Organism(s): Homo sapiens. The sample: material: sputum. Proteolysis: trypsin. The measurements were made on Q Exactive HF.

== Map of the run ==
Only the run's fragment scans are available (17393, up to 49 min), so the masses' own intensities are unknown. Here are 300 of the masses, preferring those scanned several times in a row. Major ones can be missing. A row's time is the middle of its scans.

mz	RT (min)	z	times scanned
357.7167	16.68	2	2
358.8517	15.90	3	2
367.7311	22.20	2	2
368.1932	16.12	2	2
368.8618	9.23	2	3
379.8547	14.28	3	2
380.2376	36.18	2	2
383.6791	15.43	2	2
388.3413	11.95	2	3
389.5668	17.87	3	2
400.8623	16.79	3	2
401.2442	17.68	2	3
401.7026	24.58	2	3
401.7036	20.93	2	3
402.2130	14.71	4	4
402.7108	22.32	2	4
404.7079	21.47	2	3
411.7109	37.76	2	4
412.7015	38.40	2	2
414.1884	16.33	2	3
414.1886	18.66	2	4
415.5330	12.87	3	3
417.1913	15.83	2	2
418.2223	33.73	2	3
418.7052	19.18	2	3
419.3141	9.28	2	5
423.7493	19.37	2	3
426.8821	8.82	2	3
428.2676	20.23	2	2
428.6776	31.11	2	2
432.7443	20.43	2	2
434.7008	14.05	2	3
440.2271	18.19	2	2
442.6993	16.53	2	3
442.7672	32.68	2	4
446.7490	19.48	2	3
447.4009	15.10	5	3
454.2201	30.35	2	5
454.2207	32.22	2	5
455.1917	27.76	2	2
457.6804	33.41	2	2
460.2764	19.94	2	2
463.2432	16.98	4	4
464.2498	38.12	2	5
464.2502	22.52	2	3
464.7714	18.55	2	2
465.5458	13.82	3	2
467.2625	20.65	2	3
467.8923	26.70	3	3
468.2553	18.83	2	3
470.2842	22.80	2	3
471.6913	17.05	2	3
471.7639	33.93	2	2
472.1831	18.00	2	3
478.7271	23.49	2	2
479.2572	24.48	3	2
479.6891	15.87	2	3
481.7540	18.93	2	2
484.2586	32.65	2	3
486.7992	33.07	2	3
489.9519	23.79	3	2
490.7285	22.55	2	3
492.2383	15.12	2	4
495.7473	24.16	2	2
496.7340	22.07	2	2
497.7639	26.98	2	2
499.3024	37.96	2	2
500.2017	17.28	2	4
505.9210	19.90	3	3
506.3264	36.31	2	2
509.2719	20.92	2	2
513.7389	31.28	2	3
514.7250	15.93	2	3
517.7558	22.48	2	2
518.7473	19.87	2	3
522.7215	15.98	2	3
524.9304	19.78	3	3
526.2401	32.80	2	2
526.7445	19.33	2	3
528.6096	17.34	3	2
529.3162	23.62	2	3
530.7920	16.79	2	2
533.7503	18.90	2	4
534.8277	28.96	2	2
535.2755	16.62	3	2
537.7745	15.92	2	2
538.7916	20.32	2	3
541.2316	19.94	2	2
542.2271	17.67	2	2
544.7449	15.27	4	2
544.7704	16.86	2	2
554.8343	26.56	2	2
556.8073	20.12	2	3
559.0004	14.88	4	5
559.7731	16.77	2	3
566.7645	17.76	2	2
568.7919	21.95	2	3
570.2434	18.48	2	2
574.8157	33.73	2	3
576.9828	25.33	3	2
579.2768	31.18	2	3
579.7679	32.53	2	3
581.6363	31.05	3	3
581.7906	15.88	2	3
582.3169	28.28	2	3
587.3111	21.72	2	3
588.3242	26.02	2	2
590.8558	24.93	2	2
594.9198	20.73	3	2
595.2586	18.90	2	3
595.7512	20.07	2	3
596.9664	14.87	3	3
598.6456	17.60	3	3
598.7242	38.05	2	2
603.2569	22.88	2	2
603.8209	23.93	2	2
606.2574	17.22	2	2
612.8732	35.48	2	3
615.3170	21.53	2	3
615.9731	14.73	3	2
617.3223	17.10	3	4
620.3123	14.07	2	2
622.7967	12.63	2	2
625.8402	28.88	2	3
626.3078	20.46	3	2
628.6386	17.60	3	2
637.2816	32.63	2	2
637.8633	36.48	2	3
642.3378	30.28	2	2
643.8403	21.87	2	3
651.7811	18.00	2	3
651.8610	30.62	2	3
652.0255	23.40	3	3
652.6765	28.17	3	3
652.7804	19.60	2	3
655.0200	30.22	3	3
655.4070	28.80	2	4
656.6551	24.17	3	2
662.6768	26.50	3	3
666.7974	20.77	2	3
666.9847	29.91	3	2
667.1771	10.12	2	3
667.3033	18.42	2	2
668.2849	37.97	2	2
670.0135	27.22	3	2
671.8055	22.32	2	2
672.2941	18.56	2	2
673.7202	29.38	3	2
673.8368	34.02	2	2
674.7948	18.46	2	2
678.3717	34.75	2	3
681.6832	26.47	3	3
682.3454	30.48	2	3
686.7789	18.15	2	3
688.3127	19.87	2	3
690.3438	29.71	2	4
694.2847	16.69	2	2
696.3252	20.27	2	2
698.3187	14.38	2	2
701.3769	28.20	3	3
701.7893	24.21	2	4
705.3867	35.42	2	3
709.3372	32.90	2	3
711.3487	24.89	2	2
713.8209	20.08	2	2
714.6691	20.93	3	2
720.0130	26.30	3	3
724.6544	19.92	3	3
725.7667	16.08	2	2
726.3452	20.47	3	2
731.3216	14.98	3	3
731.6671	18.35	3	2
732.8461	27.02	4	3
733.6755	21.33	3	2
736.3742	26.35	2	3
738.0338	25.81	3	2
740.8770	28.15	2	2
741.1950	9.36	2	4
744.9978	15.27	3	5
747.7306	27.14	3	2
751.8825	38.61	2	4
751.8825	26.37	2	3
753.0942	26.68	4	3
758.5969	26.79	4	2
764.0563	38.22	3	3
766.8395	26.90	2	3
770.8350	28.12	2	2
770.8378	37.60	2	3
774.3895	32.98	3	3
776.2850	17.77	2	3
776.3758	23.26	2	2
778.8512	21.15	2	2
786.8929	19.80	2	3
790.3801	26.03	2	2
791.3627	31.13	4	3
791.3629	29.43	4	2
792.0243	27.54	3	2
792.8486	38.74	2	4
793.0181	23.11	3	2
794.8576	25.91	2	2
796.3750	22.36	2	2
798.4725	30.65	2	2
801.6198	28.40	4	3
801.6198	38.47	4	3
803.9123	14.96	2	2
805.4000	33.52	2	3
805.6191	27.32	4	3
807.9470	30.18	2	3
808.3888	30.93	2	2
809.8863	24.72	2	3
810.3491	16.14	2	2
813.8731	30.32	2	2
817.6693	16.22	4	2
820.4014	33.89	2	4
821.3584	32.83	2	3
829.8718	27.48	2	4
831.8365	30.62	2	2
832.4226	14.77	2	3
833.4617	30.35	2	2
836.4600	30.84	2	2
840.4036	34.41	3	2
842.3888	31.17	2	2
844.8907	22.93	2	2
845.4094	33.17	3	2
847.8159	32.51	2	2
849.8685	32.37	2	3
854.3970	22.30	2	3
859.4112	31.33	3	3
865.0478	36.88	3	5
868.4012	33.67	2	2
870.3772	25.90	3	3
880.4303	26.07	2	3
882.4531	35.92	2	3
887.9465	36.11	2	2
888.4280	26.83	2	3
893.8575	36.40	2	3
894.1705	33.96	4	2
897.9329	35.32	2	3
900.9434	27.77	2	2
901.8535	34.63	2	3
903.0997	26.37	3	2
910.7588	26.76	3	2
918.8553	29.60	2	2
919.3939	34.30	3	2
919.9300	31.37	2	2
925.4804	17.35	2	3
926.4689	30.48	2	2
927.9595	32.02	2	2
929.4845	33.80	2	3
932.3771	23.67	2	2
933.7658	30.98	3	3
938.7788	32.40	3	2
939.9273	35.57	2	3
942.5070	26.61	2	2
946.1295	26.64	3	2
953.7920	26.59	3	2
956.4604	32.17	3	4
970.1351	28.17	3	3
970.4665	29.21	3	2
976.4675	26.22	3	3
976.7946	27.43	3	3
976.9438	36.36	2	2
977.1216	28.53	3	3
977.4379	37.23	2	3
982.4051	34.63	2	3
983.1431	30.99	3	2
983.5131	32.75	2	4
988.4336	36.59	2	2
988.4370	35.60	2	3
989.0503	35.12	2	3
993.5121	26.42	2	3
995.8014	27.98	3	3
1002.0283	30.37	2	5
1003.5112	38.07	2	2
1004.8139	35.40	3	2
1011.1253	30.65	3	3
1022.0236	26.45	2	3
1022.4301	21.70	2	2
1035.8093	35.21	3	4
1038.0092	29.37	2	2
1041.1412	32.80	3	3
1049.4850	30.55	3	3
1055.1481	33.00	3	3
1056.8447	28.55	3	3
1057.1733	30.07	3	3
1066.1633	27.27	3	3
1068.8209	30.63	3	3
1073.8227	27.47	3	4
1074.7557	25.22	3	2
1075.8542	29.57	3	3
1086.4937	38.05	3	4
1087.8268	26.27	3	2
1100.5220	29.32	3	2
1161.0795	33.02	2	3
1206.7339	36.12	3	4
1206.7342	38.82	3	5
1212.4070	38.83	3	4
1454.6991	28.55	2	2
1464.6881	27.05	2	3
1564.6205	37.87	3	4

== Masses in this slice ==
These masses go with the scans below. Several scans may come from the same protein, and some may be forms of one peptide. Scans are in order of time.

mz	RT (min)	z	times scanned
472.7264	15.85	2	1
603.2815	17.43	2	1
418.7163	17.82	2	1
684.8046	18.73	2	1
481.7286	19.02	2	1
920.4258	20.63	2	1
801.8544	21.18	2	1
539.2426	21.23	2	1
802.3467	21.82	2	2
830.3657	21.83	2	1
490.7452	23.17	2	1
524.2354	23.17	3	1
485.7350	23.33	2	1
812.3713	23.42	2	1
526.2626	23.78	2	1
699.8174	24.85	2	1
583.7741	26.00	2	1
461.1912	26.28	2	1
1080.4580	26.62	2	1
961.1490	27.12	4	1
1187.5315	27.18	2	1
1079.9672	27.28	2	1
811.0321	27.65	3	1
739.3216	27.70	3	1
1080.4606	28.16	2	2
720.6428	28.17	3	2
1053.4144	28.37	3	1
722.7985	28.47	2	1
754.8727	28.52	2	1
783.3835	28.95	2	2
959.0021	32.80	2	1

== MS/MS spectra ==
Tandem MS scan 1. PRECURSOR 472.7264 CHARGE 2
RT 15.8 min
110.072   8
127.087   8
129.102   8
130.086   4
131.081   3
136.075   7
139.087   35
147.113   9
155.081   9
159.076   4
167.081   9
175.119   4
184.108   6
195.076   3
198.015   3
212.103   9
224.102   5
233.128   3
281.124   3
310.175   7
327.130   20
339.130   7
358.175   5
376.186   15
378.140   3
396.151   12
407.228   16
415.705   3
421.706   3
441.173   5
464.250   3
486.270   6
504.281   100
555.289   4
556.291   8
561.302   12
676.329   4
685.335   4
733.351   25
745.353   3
Peptide matches:
1. (+57.02)-GPGGDPPYK 75%
Labelled peaks:
int PG-CO: 127.087
y1-H2O: 129.102
y1-NH3: 130.086
Imm-Y: 136.075
y1: 147.113
int PG: 155.081
a2: 184.108
b2: 212.103
y2: 310.175
int PGGD: 327.130
y7-H2O^2: 358.175
y3: 407.228
y8^2: 415.705
b5: 441.173
y4-H2O: 486.270
y4: 504.281
y6: 676.329
y7: 733.351

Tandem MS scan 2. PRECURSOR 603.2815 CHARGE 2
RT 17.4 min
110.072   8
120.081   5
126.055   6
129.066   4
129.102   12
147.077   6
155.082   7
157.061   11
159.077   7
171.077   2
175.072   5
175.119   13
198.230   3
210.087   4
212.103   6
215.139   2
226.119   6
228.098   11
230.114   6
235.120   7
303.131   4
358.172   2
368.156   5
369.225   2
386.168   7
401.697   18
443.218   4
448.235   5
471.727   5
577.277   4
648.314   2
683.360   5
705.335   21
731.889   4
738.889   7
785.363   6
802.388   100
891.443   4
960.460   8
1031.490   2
Peptide matches:
1. SSAGTPGAEC(+57.02)LR 99%
Labelled peaks:
int AG: 129.066
a2: 147.077
int PG: 155.082
b2-H2O: 157.061
int SA: 159.077
b2: 175.072
y1: 175.119
int AGT-H2O: 212.103
int PGA: 226.119
b3-H2O: 228.098
int AGT: 230.114
b4: 303.131
b5-H2O: 386.168
y7^2: 401.697
y8-H2O^2: 443.218
y3: 448.235
y9-H2O^2: 471.727
y4: 577.277
y5: 648.314
y6: 705.335
y7-NH3: 785.363
y7: 802.388
y9: 960.460
y10: 1031.490

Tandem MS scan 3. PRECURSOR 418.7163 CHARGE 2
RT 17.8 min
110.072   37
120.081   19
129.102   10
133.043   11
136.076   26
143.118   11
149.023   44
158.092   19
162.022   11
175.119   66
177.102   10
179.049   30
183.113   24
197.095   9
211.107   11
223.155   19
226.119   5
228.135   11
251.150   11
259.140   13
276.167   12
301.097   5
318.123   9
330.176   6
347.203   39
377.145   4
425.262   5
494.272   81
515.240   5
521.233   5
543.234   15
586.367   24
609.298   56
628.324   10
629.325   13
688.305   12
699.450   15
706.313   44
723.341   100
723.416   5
Peptide matches:
1. INDFATR 99%
Labelled peaks:
Imm-F: 120.081
y1-NH3: 158.092
y1: 175.119
b2-NH3: 211.107
b2: 228.135
y2-NH3: 259.140
y2: 276.167
y3-NH3: 330.176
y3: 347.203
int NDF: 377.145
y4: 494.272
y5: 609.298
y6-NH3: 706.313
y6: 723.341

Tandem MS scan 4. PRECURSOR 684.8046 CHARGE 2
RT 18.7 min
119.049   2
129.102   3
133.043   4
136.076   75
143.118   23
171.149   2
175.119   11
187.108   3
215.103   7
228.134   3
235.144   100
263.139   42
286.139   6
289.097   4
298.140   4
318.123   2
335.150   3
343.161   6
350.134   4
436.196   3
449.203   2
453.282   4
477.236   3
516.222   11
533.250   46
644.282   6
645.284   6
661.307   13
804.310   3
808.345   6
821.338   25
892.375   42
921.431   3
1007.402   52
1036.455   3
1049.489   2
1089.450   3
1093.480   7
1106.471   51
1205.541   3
Peptide matches:
1. YVVDAC(+57.02)QPTC(+57.02)R 99%
Labelled peaks:
Imm-C(cam): 133.043
Imm-Y: 136.076
y1: 175.119
int VD-CO: 187.108
int VD: 215.103
a2: 235.144
b2: 263.139
int VDA: 286.139
int C(+57.02)Q: 289.097
y2-NH3: 318.123
y2: 335.150
y3: 436.196
b4: 477.236
y4-NH3: 516.222
y4: 533.250
y5-NH3: 644.282
y5: 661.307
y6-NH3: 804.310
y6: 821.338
y7: 892.375
y8: 1007.402
y9-NH3: 1089.450
y9: 1106.471
y10: 1205.541

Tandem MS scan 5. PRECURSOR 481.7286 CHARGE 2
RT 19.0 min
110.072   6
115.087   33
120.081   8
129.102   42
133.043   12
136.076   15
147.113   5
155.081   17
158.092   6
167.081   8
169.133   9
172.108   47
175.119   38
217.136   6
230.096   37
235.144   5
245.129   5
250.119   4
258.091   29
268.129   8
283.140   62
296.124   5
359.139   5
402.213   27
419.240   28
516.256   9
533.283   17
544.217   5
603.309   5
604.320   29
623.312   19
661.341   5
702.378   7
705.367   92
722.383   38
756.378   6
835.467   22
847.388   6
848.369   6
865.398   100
Peptide matches:
1. PC(+57.02)TANPFR 99%
Labelled peaks:
Imm-F: 120.081
Imm-C(cam): 133.043
y1-NH3: 158.092
y1: 175.119
a2: 230.096
int PF: 245.129
b2: 258.091
int ANP: 283.140
b3: 359.139
y3-NH3: 402.213
y3: 419.240
y4-NH3: 516.256
y4: 533.283
b5: 544.217
y5: 604.320
y6: 705.367
y7-H2O: 847.388
y7-NH3: 848.369
y7: 865.398

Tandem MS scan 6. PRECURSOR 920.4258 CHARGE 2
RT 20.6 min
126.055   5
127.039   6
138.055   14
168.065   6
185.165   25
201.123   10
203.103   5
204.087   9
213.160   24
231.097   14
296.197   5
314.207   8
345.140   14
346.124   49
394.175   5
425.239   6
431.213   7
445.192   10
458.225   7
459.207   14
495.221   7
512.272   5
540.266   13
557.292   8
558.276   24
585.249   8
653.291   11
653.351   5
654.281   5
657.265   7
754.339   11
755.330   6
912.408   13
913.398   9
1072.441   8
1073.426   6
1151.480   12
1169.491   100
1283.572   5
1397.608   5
Peptide matches:
1. IVTEN(+0.98)IPC(+57.02)GTTGTTC(+57.02)SK 90%
Labelled peaks:
a2: 185.165
int VT: 201.123
int TT: 203.103
b2: 213.160
int TE: 231.097
b3-H2O: 296.197
b3: 314.207
int TEN(+0.98): 346.124
y3: 394.175
b4-H2O: 425.239
int VTEN(+0.98): 445.192
int TEN(+0.98)I: 459.207
y4: 495.221
b5-H2O: 540.266
b5: 558.276
y11^2: 585.249
y6: 653.291
b6-H2O: 653.351
y7: 754.339
y9: 912.408
y10: 1072.441
y11-H2O: 1151.480
y11: 1169.491
y13: 1397.608

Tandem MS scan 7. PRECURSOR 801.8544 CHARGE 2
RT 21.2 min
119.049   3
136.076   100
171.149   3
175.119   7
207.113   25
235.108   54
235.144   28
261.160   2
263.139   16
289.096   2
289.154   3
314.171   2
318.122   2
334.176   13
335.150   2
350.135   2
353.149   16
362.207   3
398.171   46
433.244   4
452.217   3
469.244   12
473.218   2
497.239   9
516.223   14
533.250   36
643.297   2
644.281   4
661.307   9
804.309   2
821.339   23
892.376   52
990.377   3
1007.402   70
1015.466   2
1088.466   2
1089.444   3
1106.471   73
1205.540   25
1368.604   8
Against scan 4, this peptide measures about 234.10 Da heavier. Shared peaks include scan 4's y2, y4, y5, y6, y7, y8, y9 and y10. Shifted by that mass: scan 4's b2 to 497.239 (b4 here).
Peptide matches:
1. YAYVVDAC(+57.02)QPTC(+57.02)R 99%
Labelled peaks:
Imm-Y: 136.076
y1: 175.119
a2: 207.113
b2: 235.108
int YV-CO: 235.144
int YV: 263.139
int C(+57.02)Q: 289.096
int VVD: 314.171
y2-NH3: 318.122
int AYV: 334.176
y2: 335.150
int YVV: 362.207
b3: 398.171
int AYVV: 433.244
a4: 469.244
b4: 497.239
y4-NH3: 516.223
y4: 533.250
y5-H2O: 643.297
y5-NH3: 644.281
y5: 661.307
y6-NH3: 804.309
y6: 821.339
y7: 892.376
y8-NH3: 990.377
y8: 1007.402
y9-H2O: 1088.466
y9-NH3: 1089.444
y9: 1106.471
y10: 1205.540
y11: 1368.604

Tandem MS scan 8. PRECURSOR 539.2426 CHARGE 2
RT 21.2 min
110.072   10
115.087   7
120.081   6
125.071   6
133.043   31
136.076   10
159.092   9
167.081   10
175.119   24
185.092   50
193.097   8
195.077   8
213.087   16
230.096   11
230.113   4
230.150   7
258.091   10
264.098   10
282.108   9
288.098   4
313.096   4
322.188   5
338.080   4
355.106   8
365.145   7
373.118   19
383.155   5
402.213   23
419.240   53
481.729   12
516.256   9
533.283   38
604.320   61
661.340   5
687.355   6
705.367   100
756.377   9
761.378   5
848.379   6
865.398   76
Compared with scan 5, the neutral mass is about 115.03 Da heavier. The peaks in common include that scan's y1, y3, y4, y5, y6 and y7. Shifted by that mass: that scan's b2 to 373.118 (b3 here).
Peptide matches:
1. DPC(+57.02)TANPFR 99%
Labelled peaks:
Imm-F: 120.081
Imm-C(cam): 133.043
y1: 175.119
a2: 185.092
b2-H2O: 195.077
b2: 213.087
int PC(+57.02)-CO: 230.096
int PC(+57.02): 258.091
y2: 322.188
b3-H2O: 355.106
b3: 373.118
y3-NH3: 402.213
y3: 419.240
y8^2: 481.729
y4-NH3: 516.256
y4: 533.283
y5: 604.320
y6-H2O: 687.355
y6: 705.367
y7-NH3: 848.379
y7: 865.398

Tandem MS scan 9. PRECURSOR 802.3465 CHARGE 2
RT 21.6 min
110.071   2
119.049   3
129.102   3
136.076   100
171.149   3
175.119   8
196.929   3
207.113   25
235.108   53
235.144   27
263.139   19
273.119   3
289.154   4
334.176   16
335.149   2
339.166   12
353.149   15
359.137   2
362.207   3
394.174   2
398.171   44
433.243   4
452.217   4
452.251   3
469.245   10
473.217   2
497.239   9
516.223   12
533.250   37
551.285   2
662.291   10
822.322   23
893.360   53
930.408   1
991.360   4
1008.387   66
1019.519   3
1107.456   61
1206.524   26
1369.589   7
Against scan 7, the neutral mass is about 0.98 Da heavier. Shared peaks include that scan's b2, b3, b4, y1, y2 and y4. Moved by the same mass: scan 7's y5 to 662.291, y6 to 822.322, y7 to 893.360, y8 to 1008.387, y9 to 1107.456.
Peptide matches:
1. YAYVVDAC(+57.02)Q(+0.98)PTC(+57.02)R 99%
Labelled peaks:
Imm-Y: 136.076
y1: 175.119
a2: 207.113
b2: 235.108
int YV-CO: 235.144
int YV: 263.139
int AYV: 334.176
y2: 335.149
int PTC(+57.02): 359.137
int YVV: 362.207
b3: 398.171
int AYVV: 433.243
a4: 469.245
b4: 497.239
y4-NH3: 516.223
y4: 533.250
y5: 662.291
y6: 822.322
y7: 893.360
y8-NH3: 991.360
y8: 1008.387
y9: 1107.456
y10: 1206.524
y11: 1369.589

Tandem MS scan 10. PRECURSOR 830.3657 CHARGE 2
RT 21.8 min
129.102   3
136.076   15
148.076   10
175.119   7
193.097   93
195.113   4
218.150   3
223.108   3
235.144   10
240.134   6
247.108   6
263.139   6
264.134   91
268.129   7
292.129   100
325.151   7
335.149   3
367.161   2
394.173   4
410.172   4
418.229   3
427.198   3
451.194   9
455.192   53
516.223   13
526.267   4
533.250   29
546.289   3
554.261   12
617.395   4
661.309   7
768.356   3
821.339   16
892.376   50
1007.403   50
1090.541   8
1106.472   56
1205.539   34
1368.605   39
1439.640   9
Compared with scan 7, this peptide measures about 57.02 Da heavier. Shared peaks include that scan's y4, y5, y6, y7, y8, y9, y10 and y11. Shifted by that mass: that scan's b2 to 292.129, b3 to 455.192, b4 to 554.261.
Peptide matches:
1. (+57.02)-YAYVVDAC(+57.02)QPTC(+57.02)R 85%
Labelled peaks:
Imm-Y: 136.076
y1: 175.119
a1: 193.097
int YV-CO: 235.144
int YV: 263.139
a2: 264.134
b2: 292.129
y2: 335.149
a3: 427.198
b3: 455.192
y4-NH3: 516.223
a4: 526.267
y4: 533.250
b4: 554.261
y5: 661.309
b6: 768.356
y6: 821.339
y7: 892.376
y8: 1007.403
y9: 1106.472
y10: 1205.539
y11: 1368.605
y12: 1439.640

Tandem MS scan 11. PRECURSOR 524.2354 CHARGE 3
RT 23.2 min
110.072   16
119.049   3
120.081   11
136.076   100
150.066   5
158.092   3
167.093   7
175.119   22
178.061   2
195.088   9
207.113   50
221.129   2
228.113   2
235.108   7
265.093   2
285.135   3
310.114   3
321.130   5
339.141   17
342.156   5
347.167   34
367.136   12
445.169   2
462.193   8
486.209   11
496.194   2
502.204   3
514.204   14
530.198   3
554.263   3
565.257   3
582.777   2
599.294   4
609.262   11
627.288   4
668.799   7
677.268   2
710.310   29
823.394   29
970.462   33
Peptide matches:
1. AYGDGHFITFDGDR 99%
Labelled peaks:
Imm-H: 110.072
Imm-F: 120.081
Imm-Y: 136.076
y1-NH3: 158.092
int GH-CO: 167.093
y1: 175.119
int GH: 195.088
a2: 207.113
b2: 235.108
int HF: 285.135
int DGH: 310.114
int GHF: 342.156
y3: 347.167
int GDGH: 367.136
y4-NH3: 445.169
y4: 462.193
y9^2: 554.263
y10^2: 582.777
y5: 609.262
y12^2: 668.799
y6: 710.310
y7: 823.394
y8: 970.462

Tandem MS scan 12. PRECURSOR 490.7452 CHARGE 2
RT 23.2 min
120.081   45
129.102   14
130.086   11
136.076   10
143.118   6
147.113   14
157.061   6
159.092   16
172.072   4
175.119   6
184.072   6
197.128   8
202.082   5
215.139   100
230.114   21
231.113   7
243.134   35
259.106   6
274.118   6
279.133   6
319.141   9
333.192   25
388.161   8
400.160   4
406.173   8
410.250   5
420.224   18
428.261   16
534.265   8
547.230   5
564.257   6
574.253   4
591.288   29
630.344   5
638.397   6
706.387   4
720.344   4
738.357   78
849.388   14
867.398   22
Peptide matches:
1. LEFGNSWK 99%
Labelled peaks:
Imm-F: 120.081
y1-H2O: 129.102
y1-NH3: 130.086
y1: 147.113
Imm-W: 159.092
int GN: 172.072
int NS-H2O: 184.072
int NS: 202.082
a2: 215.139
b2: 243.134
int GNS: 259.106
int SW: 274.118
int FGN: 319.141
y2: 333.192
int NSW: 388.161
int FGNS: 406.173
y3: 420.224
y4: 534.265
y5: 591.288
y6-H2O: 720.344
y6: 738.357
y7-H2O: 849.388
y7: 867.398

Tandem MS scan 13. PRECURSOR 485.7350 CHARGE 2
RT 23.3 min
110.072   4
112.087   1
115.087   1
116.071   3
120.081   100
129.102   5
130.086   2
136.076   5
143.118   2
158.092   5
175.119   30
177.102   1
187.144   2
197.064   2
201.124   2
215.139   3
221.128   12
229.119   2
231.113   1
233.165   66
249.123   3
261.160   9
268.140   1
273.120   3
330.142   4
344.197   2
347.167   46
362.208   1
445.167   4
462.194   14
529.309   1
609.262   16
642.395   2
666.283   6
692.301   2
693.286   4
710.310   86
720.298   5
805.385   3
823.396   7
Compared with scan 11, this peptide measures about 600.23 Da lighter. Recurring here: scan 11's y1, y3, y4, y5, y6 and y7.
Peptide matches:
1. FITFDGDR 99%
Labelled peaks:
Imm-R-NH3: 112.087
Imm-F: 120.081
y1-NH3: 158.092
y1: 175.119
int IT-CO: 187.144
int IT: 215.139
int TF-CO: 221.128
int TF-H2O: 231.113
a2: 233.165
int TF: 249.123
b2: 261.160
y2-NH3: 273.120
y3-NH3: 330.142
b3-H2O: 344.197
y3: 347.167
b3: 362.208
y4-NH3: 445.167
y4: 462.194
y5: 609.262
y6-H2O: 692.301
y6-NH3: 693.286
y6: 710.310
y7-H2O: 805.385
y7: 823.396

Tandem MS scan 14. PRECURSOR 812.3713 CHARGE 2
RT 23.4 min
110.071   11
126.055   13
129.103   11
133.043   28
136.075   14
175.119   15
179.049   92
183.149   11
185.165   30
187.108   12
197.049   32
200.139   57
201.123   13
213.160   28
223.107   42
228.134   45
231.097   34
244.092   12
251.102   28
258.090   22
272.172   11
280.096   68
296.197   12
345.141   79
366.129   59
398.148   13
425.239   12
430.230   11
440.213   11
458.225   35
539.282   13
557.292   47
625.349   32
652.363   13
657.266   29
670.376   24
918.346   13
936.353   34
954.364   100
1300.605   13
Peptide matches:
1. IVTENIPC(+57.02)GTTGTTC(+57.02) 90%
Labelled peaks:
Imm-C(cam): 133.043
y1: 179.049
a2: 185.165
int NI-CO: 200.139
int VT: 201.123
b2: 213.160
int NI: 228.134
int TE: 231.097
int EN: 244.092
int PC(+57.02): 258.090
y2: 280.096
b3-H2O: 296.197
int TEN: 345.141
b4-H2O: 425.239
int TENI: 458.225
b5-H2O: 539.282
b5: 557.292
b6-H2O: 652.363
b6: 670.376
y9-H2O: 936.353
y9: 954.364

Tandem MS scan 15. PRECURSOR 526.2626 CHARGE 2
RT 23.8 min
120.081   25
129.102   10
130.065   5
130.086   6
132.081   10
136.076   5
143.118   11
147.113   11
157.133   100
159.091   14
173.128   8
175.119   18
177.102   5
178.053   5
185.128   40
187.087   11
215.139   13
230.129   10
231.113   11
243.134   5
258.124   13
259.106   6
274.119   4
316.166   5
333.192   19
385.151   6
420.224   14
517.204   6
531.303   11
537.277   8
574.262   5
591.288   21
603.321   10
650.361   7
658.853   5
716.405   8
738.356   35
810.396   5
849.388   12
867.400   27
Relative to scan 12, this peptide measures about 71.03 Da heavier. The peaks in common include that scan's y1, y2, y3, y5, y6 and y7.
Peptide matches:
1. ALEFGNSWK 99%
Labelled peaks:
Imm-F: 120.081
y1-H2O: 129.102
y1-NH3: 130.086
y1: 147.113
a2: 157.133
Imm-W: 159.091
b2: 185.128
int LE-CO: 215.139
int LE: 243.134
int SW: 274.119
y2-NH3: 316.166
y2: 333.192
y3: 420.224
y5-NH3: 574.262
y5: 591.288
y6: 738.356
y7-H2O: 849.388
y7: 867.400

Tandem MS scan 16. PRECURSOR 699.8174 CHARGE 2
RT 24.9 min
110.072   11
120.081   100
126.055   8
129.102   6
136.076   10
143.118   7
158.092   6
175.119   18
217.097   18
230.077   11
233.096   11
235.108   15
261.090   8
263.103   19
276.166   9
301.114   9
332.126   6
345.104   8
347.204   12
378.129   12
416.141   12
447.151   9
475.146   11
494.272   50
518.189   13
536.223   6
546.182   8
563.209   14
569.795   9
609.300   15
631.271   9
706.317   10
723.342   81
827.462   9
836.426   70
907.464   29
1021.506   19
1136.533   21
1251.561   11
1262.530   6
Compared with scan 3, this peptide measures about 562.20 Da heavier. Shared peaks include scan 3's y1, y2, y3, y4, y5 and y6.
Peptide matches:
1. FDDNAINDFATR 99%
Labelled peaks:
Imm-F: 120.081
y1-NH3: 158.092
y1: 175.119
int DN: 230.077
a2: 235.108
b2: 263.103
y2: 276.166
int DNA: 301.114
int DDN: 345.104
y3: 347.204
b3: 378.129
int DDNA: 416.141
b4-NH3: 475.146
y4: 494.272
b5-NH3: 546.182
b5: 563.209
y5: 609.300
y6-NH3: 706.317
y6: 723.342
y7: 836.426
y8: 907.464
y9: 1021.506
y10: 1136.533
y11: 1251.561

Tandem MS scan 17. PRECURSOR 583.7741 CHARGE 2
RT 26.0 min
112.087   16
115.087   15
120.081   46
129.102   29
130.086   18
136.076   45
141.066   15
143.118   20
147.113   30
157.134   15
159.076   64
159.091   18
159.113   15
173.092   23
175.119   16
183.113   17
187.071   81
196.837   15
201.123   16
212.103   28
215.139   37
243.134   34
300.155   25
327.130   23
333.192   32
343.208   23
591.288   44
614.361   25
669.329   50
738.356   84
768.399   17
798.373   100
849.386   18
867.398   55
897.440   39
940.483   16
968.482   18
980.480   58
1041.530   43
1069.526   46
Against scan 15, this peptide measures about 115.02 Da heavier. Recurring here: scan 15's y1, y2, y5, y6 and y7. Moved by the same mass: scan 15's b2 to 300.155 (b3 here).
Peptide matches:
1. DALEFGNSWK 99%
Labelled peaks:
Imm-F: 120.081
y1-H2O: 129.102
y1-NH3: 130.086
y1: 147.113
a2: 159.076
Imm-W: 159.091
b2: 187.071
int LE-CO: 215.139
int LE: 243.134
b3: 300.155
y2: 333.192
y5: 591.288
y6: 738.356
y7-H2O: 849.386
y7: 867.398
y8: 980.480

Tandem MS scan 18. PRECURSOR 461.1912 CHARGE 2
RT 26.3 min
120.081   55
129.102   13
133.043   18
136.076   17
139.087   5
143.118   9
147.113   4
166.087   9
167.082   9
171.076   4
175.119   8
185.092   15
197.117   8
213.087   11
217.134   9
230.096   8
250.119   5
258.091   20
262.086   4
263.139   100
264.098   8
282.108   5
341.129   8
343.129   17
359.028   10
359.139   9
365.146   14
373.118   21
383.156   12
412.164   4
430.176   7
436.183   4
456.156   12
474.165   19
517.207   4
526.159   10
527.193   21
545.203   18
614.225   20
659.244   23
Relative to scan 8, the neutral mass is about 156.10 Da lighter. Shared peaks include that scan's b2 and b3. Shifted by that mass: that scan's y2 to 166.087 (y1 here), y3 to 263.139 (y2 here).
Peptide matches:
1. DPC(+57.02)TANPF 99%
Labelled peaks:
Imm-F: 120.081
Imm-C(cam): 133.043
y1: 166.087
a2: 185.092
b2: 213.087
int PC(+57.02)-CO: 230.096
int PC(+57.02): 258.091
int C(+57.02)T: 262.086
y2: 263.139
int PC(+57.02)T-H2O: 341.129
int PC(+57.02)T: 359.139
b3: 373.118
int PC(+57.02)TA: 430.176
b4-H2O: 456.156
b4: 474.165
a5: 517.207
b5-H2O: 527.193
b5: 545.203
b6: 659.244

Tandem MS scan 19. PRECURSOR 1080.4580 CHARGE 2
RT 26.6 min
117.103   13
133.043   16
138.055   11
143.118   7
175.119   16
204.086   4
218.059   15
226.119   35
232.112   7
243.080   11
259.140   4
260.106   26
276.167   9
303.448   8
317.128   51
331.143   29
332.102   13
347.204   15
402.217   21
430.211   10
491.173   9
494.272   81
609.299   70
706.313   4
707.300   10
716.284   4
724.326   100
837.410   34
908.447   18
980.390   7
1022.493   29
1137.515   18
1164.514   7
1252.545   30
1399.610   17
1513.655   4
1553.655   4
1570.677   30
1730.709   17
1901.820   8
Against scan 16, the neutral mass is about 761.28 Da heavier. Shared peaks include scan 16's y1, y2, y3, y4 and y5.
Peptide matches:
1. VC(+57.02)GLC(+57.02)GNFDDNAIN(+0.98)DFATR 99%
Labelled peaks:
Imm-C(cam): 133.043
y1: 175.119
int C(+57.02)G: 218.059
a2: 232.112
y2-NH3: 259.140
b2: 260.106
y2: 276.167
b3: 317.128
int C(+57.02)GL: 331.143
int C(+57.02)GN: 332.102
y3: 347.204
a4: 402.217
b4: 430.211
int C(+57.02)GLC(+57.02): 491.173
y4: 494.272
y5: 609.299
y6-H2O: 706.313
y6-NH3: 707.300
y6: 724.326
y7: 837.410
y8: 908.447
y9: 1022.493
y10: 1137.515
y11: 1252.545
y12: 1399.610
y13: 1513.655
y14-NH3: 1553.655
y14: 1570.677
y15: 1730.709

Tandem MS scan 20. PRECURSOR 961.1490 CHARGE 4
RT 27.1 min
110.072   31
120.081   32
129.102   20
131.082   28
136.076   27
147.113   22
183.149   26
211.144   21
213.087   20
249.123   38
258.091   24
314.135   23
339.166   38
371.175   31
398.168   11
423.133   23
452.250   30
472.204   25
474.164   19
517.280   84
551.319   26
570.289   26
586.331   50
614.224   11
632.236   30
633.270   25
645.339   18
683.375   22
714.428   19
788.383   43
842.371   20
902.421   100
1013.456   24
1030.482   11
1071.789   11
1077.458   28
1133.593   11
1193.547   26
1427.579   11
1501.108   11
Peptide matches:
1. (+57.02)-TPDTC(+57.02)PLFC(+57.02)DFYNPHGGC(+57.02)EWHYQPC(+57.02)GAPC(+57.02)LK 35%
Labelled peaks:
Imm-H: 110.072
Imm-F: 120.081
y1-H2O: 129.102
a1: 131.082
Imm-Y: 136.076
y1: 147.113
int PL-CO: 183.149
int PL: 211.144
int PD: 213.087
int C(+57.02)P: 258.091
int PDT: 314.135
int C(+57.02)PL: 371.175
int FC(+57.02)D: 423.133
b4: 472.204
int PDTC(+57.02): 474.164
y4: 517.280
b5-H2O: 614.224
b5: 632.236
int PLFC(+57.02)D: 633.270
y6: 645.339
b7: 842.371
y8: 902.421
y9-NH3: 1013.456
y9: 1030.482
y18^2: 1077.458
y10: 1193.547

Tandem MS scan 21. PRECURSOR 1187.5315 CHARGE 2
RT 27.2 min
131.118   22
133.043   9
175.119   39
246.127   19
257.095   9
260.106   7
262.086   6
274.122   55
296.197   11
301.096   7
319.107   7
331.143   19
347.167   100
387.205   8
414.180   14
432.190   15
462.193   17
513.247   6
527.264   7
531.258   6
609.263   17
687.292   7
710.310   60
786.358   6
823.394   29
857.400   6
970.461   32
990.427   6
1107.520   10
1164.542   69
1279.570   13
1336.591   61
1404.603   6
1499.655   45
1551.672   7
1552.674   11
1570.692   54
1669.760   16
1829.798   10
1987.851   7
Against scan 11, the neutral mass is about 803.36 Da heavier. The peaks in common include scan 11's y1, y3, y4, y5, y6, y7 and y8.
Peptide matches:
1. LC(+57.02)LGTC(+57.02)VAYGDGHFITFDGDR 99%
Labelled peaks:
Imm-C(cam): 133.043
y1: 175.119
a2: 246.127
int C(+57.02)V: 260.106
int TC(+57.02): 262.086
b2: 274.122
int GTC(+57.02)-H2O: 301.096
int GTC(+57.02): 319.107
int C(+57.02)LG: 331.143
y3: 347.167
b3: 387.205
int C(+57.02)LGT: 432.190
y4: 462.193
b5-H2O: 527.264
y5: 609.263
b6-H2O: 687.292
y6: 710.310
b7-H2O: 786.358
y7: 823.394
b8-H2O: 857.400
y8: 970.461
y9: 1107.520
y10: 1164.542
y11: 1279.570
y12: 1336.591
b13: 1404.603
y13: 1499.655
b14: 1551.672
y14-H2O: 1552.674
y14: 1570.692
y15: 1669.760
y16: 1829.798
y18: 1987.851

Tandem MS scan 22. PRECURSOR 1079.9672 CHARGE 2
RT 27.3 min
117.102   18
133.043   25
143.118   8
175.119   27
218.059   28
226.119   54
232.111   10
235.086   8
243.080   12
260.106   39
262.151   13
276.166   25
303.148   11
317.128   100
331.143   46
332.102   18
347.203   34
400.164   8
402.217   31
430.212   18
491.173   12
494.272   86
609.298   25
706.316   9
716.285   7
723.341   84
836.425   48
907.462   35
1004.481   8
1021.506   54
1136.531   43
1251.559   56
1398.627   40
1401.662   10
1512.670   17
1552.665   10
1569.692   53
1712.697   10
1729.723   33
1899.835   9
Compared with scan 19, the neutral mass is about 0.98 Da lighter. Shared peaks include that scan's b2, b3, b4, y1, y2, y3, y4 and y5. Moved by the same mass: scan 19's y6 to 723.341, y7 to 836.425, y8 to 907.462, y9 to 1021.506, y10 to 1136.531.
Peptide matches:
1. VC(+57.02)GLC(+57.02)GNFDDNAINDFATR 99%
Labelled peaks:
Imm-C(cam): 133.043
y1: 175.119
int C(+57.02)G: 218.059
a2: 232.111
b2: 260.106
y2: 276.166
b3: 317.128
int C(+57.02)GL: 331.143
int C(+57.02)GN: 332.102
y3: 347.203
a4: 402.217
b4: 430.212
int C(+57.02)GLC(+57.02): 491.173
y4: 494.272
y5: 609.298
y6-NH3: 706.316
y6: 723.341
y7: 836.425
y8: 907.462
y9-NH3: 1004.481
y9: 1021.506
y10: 1136.531
y11: 1251.559
y12: 1398.627
y13: 1512.670
y14-NH3: 1552.665
y14: 1569.692
y15-NH3: 1712.697
y15: 1729.723
y17: 1899.835

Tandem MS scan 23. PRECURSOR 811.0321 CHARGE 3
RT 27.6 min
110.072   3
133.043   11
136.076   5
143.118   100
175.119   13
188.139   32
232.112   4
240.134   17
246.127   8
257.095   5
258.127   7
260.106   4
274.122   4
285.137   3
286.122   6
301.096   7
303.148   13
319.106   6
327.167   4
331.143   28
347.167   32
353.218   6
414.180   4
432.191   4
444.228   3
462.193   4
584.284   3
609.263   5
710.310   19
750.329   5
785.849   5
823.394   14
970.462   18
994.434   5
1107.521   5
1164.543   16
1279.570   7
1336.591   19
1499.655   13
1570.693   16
Compared with scan 21, the neutral mass is about 57.03 Da heavier. The peaks in common include scan 21's y7, y8, y9, y10, y11, y12, y13 and y14. Shifted by that mass: that scan's b2 to 331.143, b3 to 444.228.
Peptide matches:
1. (+57.02)-LC(+57.02)LGTC(+57.02)VAYGDGHFITFDGDR 50%
Labelled peaks:
Imm-H: 110.072
Imm-C(cam): 133.043
Imm-Y: 136.076
a1: 143.118
y1: 175.119
int C(+57.02)V-CO: 232.112
int C(+57.02)L-CO: 246.127
int C(+57.02)V: 260.106
int C(+57.02)L: 274.122
int HF: 285.137
int GTC(+57.02)-H2O: 301.096
a2: 303.148
int GTC(+57.02): 319.106
b2: 331.143
y3: 347.167
int C(+57.02)LGT: 432.191
b3: 444.228
y4: 462.193
b5-H2O: 584.284
y5: 609.263
y6: 710.310
y13^2: 750.329
y14^2: 785.849
y7: 823.394
y8: 970.462
y18^2: 994.434
y9: 1107.521
y10: 1164.543
y11: 1279.570
y12: 1336.591
y13: 1499.655
y14: 1570.693

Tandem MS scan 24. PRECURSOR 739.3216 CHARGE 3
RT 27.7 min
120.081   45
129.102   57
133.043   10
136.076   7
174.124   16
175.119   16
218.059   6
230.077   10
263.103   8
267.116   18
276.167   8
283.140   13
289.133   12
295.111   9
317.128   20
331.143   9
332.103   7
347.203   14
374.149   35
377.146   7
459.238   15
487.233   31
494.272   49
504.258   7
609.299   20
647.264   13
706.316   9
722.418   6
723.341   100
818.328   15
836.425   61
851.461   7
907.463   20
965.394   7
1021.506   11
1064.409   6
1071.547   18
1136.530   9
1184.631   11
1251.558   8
Compared with scan 22, the neutral mass is about 57.02 Da heavier. The peaks in common include that scan's y4, y5, y6, y7, y8, y9, y10 and y11. Shifted by that mass: scan 22's b2 to 317.128, b3 to 374.149, b4 to 487.233.
Peptide matches:
1. (+57.02)-VC(+57.02)GLC(+57.02)GNFDDNAINDFATR 90%
Labelled peaks:
Imm-F: 120.081
a1: 129.102
Imm-C(cam): 133.043
y1: 175.119
int C(+57.02)G: 218.059
int DN: 230.077
int FD: 263.103
y2: 276.167
a2: 289.133
b2: 317.128
int C(+57.02)GL: 331.143
int C(+57.02)GN: 332.103
y3: 347.203
b3: 374.149
int NFD: 377.146
a4: 459.238
b4: 487.233
y4: 494.272
y5: 609.299
b5: 647.264
y6-NH3: 706.316
y6: 723.341
b7: 818.328
y7: 836.425
y8: 907.463
b8: 965.394
y9: 1021.506
y10: 1136.530
y11: 1251.558

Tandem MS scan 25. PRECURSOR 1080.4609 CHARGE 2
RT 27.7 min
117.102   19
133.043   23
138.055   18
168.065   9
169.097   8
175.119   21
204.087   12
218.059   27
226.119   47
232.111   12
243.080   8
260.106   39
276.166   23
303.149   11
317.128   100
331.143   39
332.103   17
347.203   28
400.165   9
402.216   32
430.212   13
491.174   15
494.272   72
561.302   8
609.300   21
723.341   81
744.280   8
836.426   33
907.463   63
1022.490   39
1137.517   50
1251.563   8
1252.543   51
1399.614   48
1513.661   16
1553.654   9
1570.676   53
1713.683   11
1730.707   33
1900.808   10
Same precursor as scan 19. A modification may sit on another residue here, which would move the fragments between the two sites. The peaks in common include that scan's y5, y9, y10, y11, y12, y13, y14 and y15.
Peptide matches:
1. VC(+57.02)GLC(+57.02)GNFDDN(+0.98)AINDFATR 99%
Labelled peaks:
Imm-C(cam): 133.043
y1: 175.119
int C(+57.02)G: 218.059
a2: 232.111
b2: 260.106
y2: 276.166
b3: 317.128
int C(+57.02)GL: 331.143
int C(+57.02)GN: 332.103
y3: 347.203
a4: 402.216
b4: 430.212
int C(+57.02)GLC(+57.02): 491.174
y4: 494.272
y5: 609.300
y6: 723.341
b7-NH3: 744.280
y7: 836.426
y8: 907.463
y9: 1022.490
y10: 1137.517
y11: 1252.543
y12: 1399.614
y13: 1513.661
y14-NH3: 1553.654
y14: 1570.676
y15-NH3: 1713.683
y15: 1730.707
y17: 1900.808

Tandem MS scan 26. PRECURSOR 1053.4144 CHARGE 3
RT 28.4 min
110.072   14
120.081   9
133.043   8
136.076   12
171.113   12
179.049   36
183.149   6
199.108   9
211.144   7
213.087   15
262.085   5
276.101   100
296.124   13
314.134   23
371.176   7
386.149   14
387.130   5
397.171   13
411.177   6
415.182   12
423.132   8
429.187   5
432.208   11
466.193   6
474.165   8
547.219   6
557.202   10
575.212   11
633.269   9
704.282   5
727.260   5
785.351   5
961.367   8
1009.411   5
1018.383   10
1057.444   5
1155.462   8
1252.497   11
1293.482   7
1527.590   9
Peptide matches:
1. TPDTC(+57.02)PLFC(+57.02)DFYNPHGGC(+57.02)EWHYQPC(+57.02) 90%
Labelled peaks:
Imm-H: 110.072
Imm-F: 120.081
Imm-C(cam): 133.043
Imm-Y: 136.076
a2: 171.113
y1: 179.049
int PL-CO: 183.149
b2: 199.108
int PL: 211.144
int PD: 213.087
int TC(+57.02): 262.085
y2: 276.101
b3-H2O: 296.124
b3: 314.134
int C(+57.02)PL: 371.176
y3-H2O: 386.149
y3-NH3: 387.130
b4-H2O: 397.171
b4: 415.182
int FC(+57.02)D: 423.132
int HYQ: 429.187
int PDTC(+57.02): 474.165
a5: 547.219
b5-H2O: 557.202
b5: 575.212
int PLFC(+57.02)D: 633.269
y5: 704.282
b7: 785.351
y10: 1293.482
y12: 1527.590

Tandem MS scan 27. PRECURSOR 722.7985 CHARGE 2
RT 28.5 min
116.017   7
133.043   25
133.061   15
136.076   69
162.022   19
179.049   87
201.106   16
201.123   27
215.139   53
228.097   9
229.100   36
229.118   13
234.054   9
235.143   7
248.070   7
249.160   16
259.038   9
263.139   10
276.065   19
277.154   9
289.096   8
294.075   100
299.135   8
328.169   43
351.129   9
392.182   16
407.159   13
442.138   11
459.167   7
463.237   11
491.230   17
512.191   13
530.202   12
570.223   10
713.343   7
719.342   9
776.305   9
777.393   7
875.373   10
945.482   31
Peptide matches:
1. STGC(+57.02)AAPMVYLDC(+57.02) 90%
Labelled peaks:
Imm-C(cam): 133.043
Imm-Y: 136.076
y1: 179.049
int PM-CO: 201.106
int LD-CO: 201.123
b3-H2O: 228.097
int PM: 229.100
int LD: 229.118
int VY-CO: 235.143
int YL-CO: 249.160
int VY: 263.139
y2-H2O: 276.065
int YL: 277.154
int GC(+57.02)A: 289.096
y2: 294.075
int PMV: 328.169
int YLD: 392.182
y3: 407.159
b5-H2O: 459.167
int PMVY: 491.230
b6-H2O: 530.202
y4: 570.223
int PMVYLD: 719.342
b8: 776.305
b9: 875.373

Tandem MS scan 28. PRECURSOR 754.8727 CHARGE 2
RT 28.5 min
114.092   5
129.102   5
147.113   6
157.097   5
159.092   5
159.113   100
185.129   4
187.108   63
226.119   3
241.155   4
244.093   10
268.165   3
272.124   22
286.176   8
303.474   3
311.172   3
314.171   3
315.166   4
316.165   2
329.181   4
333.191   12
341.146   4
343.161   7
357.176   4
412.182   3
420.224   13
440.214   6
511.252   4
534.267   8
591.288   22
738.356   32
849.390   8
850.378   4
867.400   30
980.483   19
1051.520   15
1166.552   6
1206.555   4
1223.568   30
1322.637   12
Relative to scan 17, this peptide measures about 342.20 Da heavier. The peaks in common include scan 17's y1, y2, y5, y6, y7 and y8.
Peptide matches:
1. SVVGDALEFGNSWK 99%
Labelled peaks:
y1-H2O: 129.102
y1: 147.113
int VG: 157.097
Imm-W: 159.092
a2: 159.113
int AL: 185.129
b2: 187.108
int GDA: 244.093
b3-H2O: 268.165
int VGD: 272.124
b3: 286.176
int ALE: 314.171
y2-NH3: 316.165
y2: 333.191
int VGDA: 343.161
int GDAL: 357.176
y3: 420.224
b5-H2O: 440.214
b6-H2O: 511.252
y4: 534.267
y5: 591.288
y6: 738.356
y7-H2O: 849.390
y7-NH3: 850.378
y7: 867.400
y8: 980.483
y9: 1051.520
y10: 1166.552
y11: 1223.568
y12: 1322.637

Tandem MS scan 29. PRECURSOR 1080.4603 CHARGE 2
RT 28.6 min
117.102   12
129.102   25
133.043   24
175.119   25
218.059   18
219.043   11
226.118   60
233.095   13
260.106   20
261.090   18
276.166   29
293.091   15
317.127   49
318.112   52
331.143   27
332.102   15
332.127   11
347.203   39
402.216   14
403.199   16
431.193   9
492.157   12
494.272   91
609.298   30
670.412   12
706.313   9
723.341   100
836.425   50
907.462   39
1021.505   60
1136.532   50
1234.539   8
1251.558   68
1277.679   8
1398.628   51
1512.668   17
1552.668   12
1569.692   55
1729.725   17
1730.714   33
Peptide matches: no peptide assigned

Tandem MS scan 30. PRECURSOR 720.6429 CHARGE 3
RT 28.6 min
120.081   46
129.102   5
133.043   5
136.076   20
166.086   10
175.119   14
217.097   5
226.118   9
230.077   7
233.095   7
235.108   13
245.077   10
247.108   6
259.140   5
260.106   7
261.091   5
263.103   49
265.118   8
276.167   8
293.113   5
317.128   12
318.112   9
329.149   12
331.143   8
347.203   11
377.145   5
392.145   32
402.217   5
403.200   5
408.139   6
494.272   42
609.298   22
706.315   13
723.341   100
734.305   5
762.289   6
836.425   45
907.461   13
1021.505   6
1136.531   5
Same neutral mass as scan 25, at another charge. A modification may sit on another residue here, which would move the fragments between the two sites. Recurring here: scan 25's y1, y2, y3, y4, y5, y6, y7 and y8.
Peptide matches:
1. VC(+57.02)GLC(+57.02)GN(+0.98)FDDNAINDFATR 90%
Labelled peaks:
Imm-F: 120.081
Imm-C(cam): 133.043
y1: 175.119
int DN: 230.077
int N(+0.98)F-CO: 235.108
y2-NH3: 259.140
b2: 260.106
int N(+0.98)F: 263.103
y2: 276.167
b3: 317.128
int C(+57.02)GL: 331.143
y3: 347.203
int NDF: 377.145
y4: 494.272
y5: 609.298
y6-NH3: 706.315
y6: 723.341
b7: 762.289
y7: 836.425
y8: 907.461
y9: 1021.505
y10: 1136.531

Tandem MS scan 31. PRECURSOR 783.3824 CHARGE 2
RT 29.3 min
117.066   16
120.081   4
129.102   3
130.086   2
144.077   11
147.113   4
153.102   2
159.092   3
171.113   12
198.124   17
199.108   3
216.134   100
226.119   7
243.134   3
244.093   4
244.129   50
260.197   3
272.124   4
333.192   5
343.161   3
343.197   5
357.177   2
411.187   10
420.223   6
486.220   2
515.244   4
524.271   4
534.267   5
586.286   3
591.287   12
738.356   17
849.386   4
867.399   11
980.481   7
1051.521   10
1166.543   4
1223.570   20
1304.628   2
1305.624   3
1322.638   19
Compared with scan 28, the neutral mass is about 57.02 Da heavier. Recurring here: scan 28's y5, y6, y7, y8, y9, y10, y11 and y12. Moved by the same mass: that scan's b2 to 244.129, b3 to 343.197.
Peptide matches:
1. (+57.02)-SVVGDALEFGNSWK 60%
Labelled peaks:
a1: 117.066
Imm-F: 120.081
y1-H2O: 129.102
y1-NH3: 130.086
y1: 147.113
Imm-W: 159.092
a2: 216.134
b2-H2O: 226.119
int LE: 243.134
int GDA: 244.093
b2: 244.129
int VGD: 272.124
y2: 333.192
int VGDA: 343.161
b3: 343.197
int GDAL: 357.177
y3: 420.223
b5: 515.244
y4: 534.267
b6: 586.286
y5: 591.287
y6: 738.356
y7-H2O: 849.386
y7: 867.399
y8: 980.481
y9: 1051.521
y10: 1166.543
y11: 1223.570
y12-H2O: 1304.628
y12-H2O isotope: 1305.624
y12: 1322.638

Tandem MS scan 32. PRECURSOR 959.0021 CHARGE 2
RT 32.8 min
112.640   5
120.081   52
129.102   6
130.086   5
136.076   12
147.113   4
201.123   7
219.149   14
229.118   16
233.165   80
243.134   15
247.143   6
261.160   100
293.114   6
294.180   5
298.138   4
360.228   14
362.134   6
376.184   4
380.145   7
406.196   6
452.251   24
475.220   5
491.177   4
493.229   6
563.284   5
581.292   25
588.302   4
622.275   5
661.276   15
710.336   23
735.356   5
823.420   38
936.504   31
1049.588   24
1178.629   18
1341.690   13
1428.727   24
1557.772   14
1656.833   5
Peptide matches:
1. LFVESYELILQ(+0.98)EGTFK 99%
Labelled peaks:
Imm-F: 120.081
y1-H2O: 129.102
y1-NH3: 130.086
Imm-Y: 136.076
y1: 147.113
int VE-CO: 201.123
int FV-CO: 219.149
int VE: 229.118
a2: 233.165
int EL: 243.134
int FV: 247.143
b2: 261.160
int YE: 293.114
y2: 294.180
b3: 360.228
int ESY-H2O: 362.134
int FVE: 376.184
int ESY: 380.145
int YEL: 406.196
y4: 452.251
int SYEL: 493.229
y5-H2O: 563.284
y5: 581.292
y6: 710.336
y7: 823.420
y8: 936.504
y9: 1049.588
y10: 1178.629
y11: 1341.690
y12: 1428.727
y13: 1557.772
y14: 1656.833

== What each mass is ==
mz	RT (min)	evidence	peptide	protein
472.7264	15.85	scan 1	(+57.02)-GPGGDPPYK (uncertain)	MUC5B, if the peptide is right
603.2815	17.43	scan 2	SSAGTPGAEC(+57.02)LR	MUC5B
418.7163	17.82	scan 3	INDFATR	MUC5B
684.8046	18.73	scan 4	YVVDAC(+57.02)QPTC(+57.02)R	MUC5B
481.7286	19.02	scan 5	PC(+57.02)TANPFR	MUC5B (or a close relative)
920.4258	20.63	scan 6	IVTEN(+0.98)IPC(+57.02)GTTGTTC(+57.02)SK	MUC5B
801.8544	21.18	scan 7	YAYVVDAC(+57.02)QPTC(+57.02)R	MUC5B
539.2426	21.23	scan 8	DPC(+57.02)TANPFR	MUC5B (or a close relative)
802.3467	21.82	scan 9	YAYVVDAC(+57.02)Q(+0.98)PTC(+57.02)R	MUC5B
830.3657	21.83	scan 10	(+57.02)-YAYVVDAC(+57.02)QPTC(+57.02)R	MUC5B
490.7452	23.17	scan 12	LEFGNSWK	MUC5B (or a close relative)
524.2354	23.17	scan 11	AYGDGHFITFDGDR	MUC5B
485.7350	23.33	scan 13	FITFDGDR	MUC5B
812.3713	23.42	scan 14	IVTENIPC(+57.02)GTTGTTC(+57.02)	MUC5B
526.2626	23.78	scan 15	ALEFGNSWK	MUC5B (or a close relative)
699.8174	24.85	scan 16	FDDNAINDFATR	MUC5B
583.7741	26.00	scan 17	DALEFGNSWK	MUC5B
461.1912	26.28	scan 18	DPC(+57.02)TANPF	MUC5B (or a close relative)
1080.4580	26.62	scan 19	VC(+57.02)GLC(+57.02)GNFDDNAIN(+0.98)DFATR	MUC5B
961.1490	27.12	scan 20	(+57.02)-TPDTC(+57.02)PLFC(+57.02)DFYNPHGGC(+57.02)EWHYQPC(+57.02)GAPC(+57.02)LK (only a guess)	MUC5B, if the peptide is right
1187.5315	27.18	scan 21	LC(+57.02)LGTC(+57.02)VAYGDGHFITFDGDR	MUC5B
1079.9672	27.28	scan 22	VC(+57.02)GLC(+57.02)GNFDDNAINDFATR	MUC5B
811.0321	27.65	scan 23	(+57.02)-LC(+57.02)LGTC(+57.02)VAYGDGHFITFDGDR (uncertain)	MUC5B, if the peptide is right
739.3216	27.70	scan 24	(+57.02)-VC(+57.02)GLC(+57.02)GNFDDNAINDFATR	MUC5B
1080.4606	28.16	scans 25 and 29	VC(+57.02)GLC(+57.02)GNFDDN(+0.98)AINDFATR	MUC5B
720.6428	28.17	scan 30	VC(+57.02)GLC(+57.02)GN(+0.98)FDDNAINDFATR	MUC5B
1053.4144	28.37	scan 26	TPDTC(+57.02)PLFC(+57.02)DFYNPHGGC(+57.02)EWHYQPC(+57.02)	MUC5B
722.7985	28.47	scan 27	STGC(+57.02)AAPMVYLDC(+57.02)	MUC5B
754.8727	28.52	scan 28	SVVGDALEFGNSWK	MUC5B
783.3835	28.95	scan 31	(+57.02)-SVVGDALEFGNSWK (uncertain)	MUC5B, if the peptide is right
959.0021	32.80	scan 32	LFVESYELILQ(+0.98)EGTFK	MUC5B

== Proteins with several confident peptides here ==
- Scans 2, 3, 4, 5, 6, 7, 8, 9, 10, 11, 12, 13, 14, 15, 16, 17, 18, 19, 21, 22, 24, 25, 26, 27, 28, 30 and 32: 21 peptides of Mucin-5B (MUC5B, Q9HC84). These scans cover residues 701-713, 791-803, 806-817, 890-910, 937-953, 957-972, 1022-1040, 1043-1056, 1069-1077 and 1147-1171 of its 5762 residues. 5 of the peptides could also come from a close relative. Scans 1, 20, 23 and 31 may belong here too.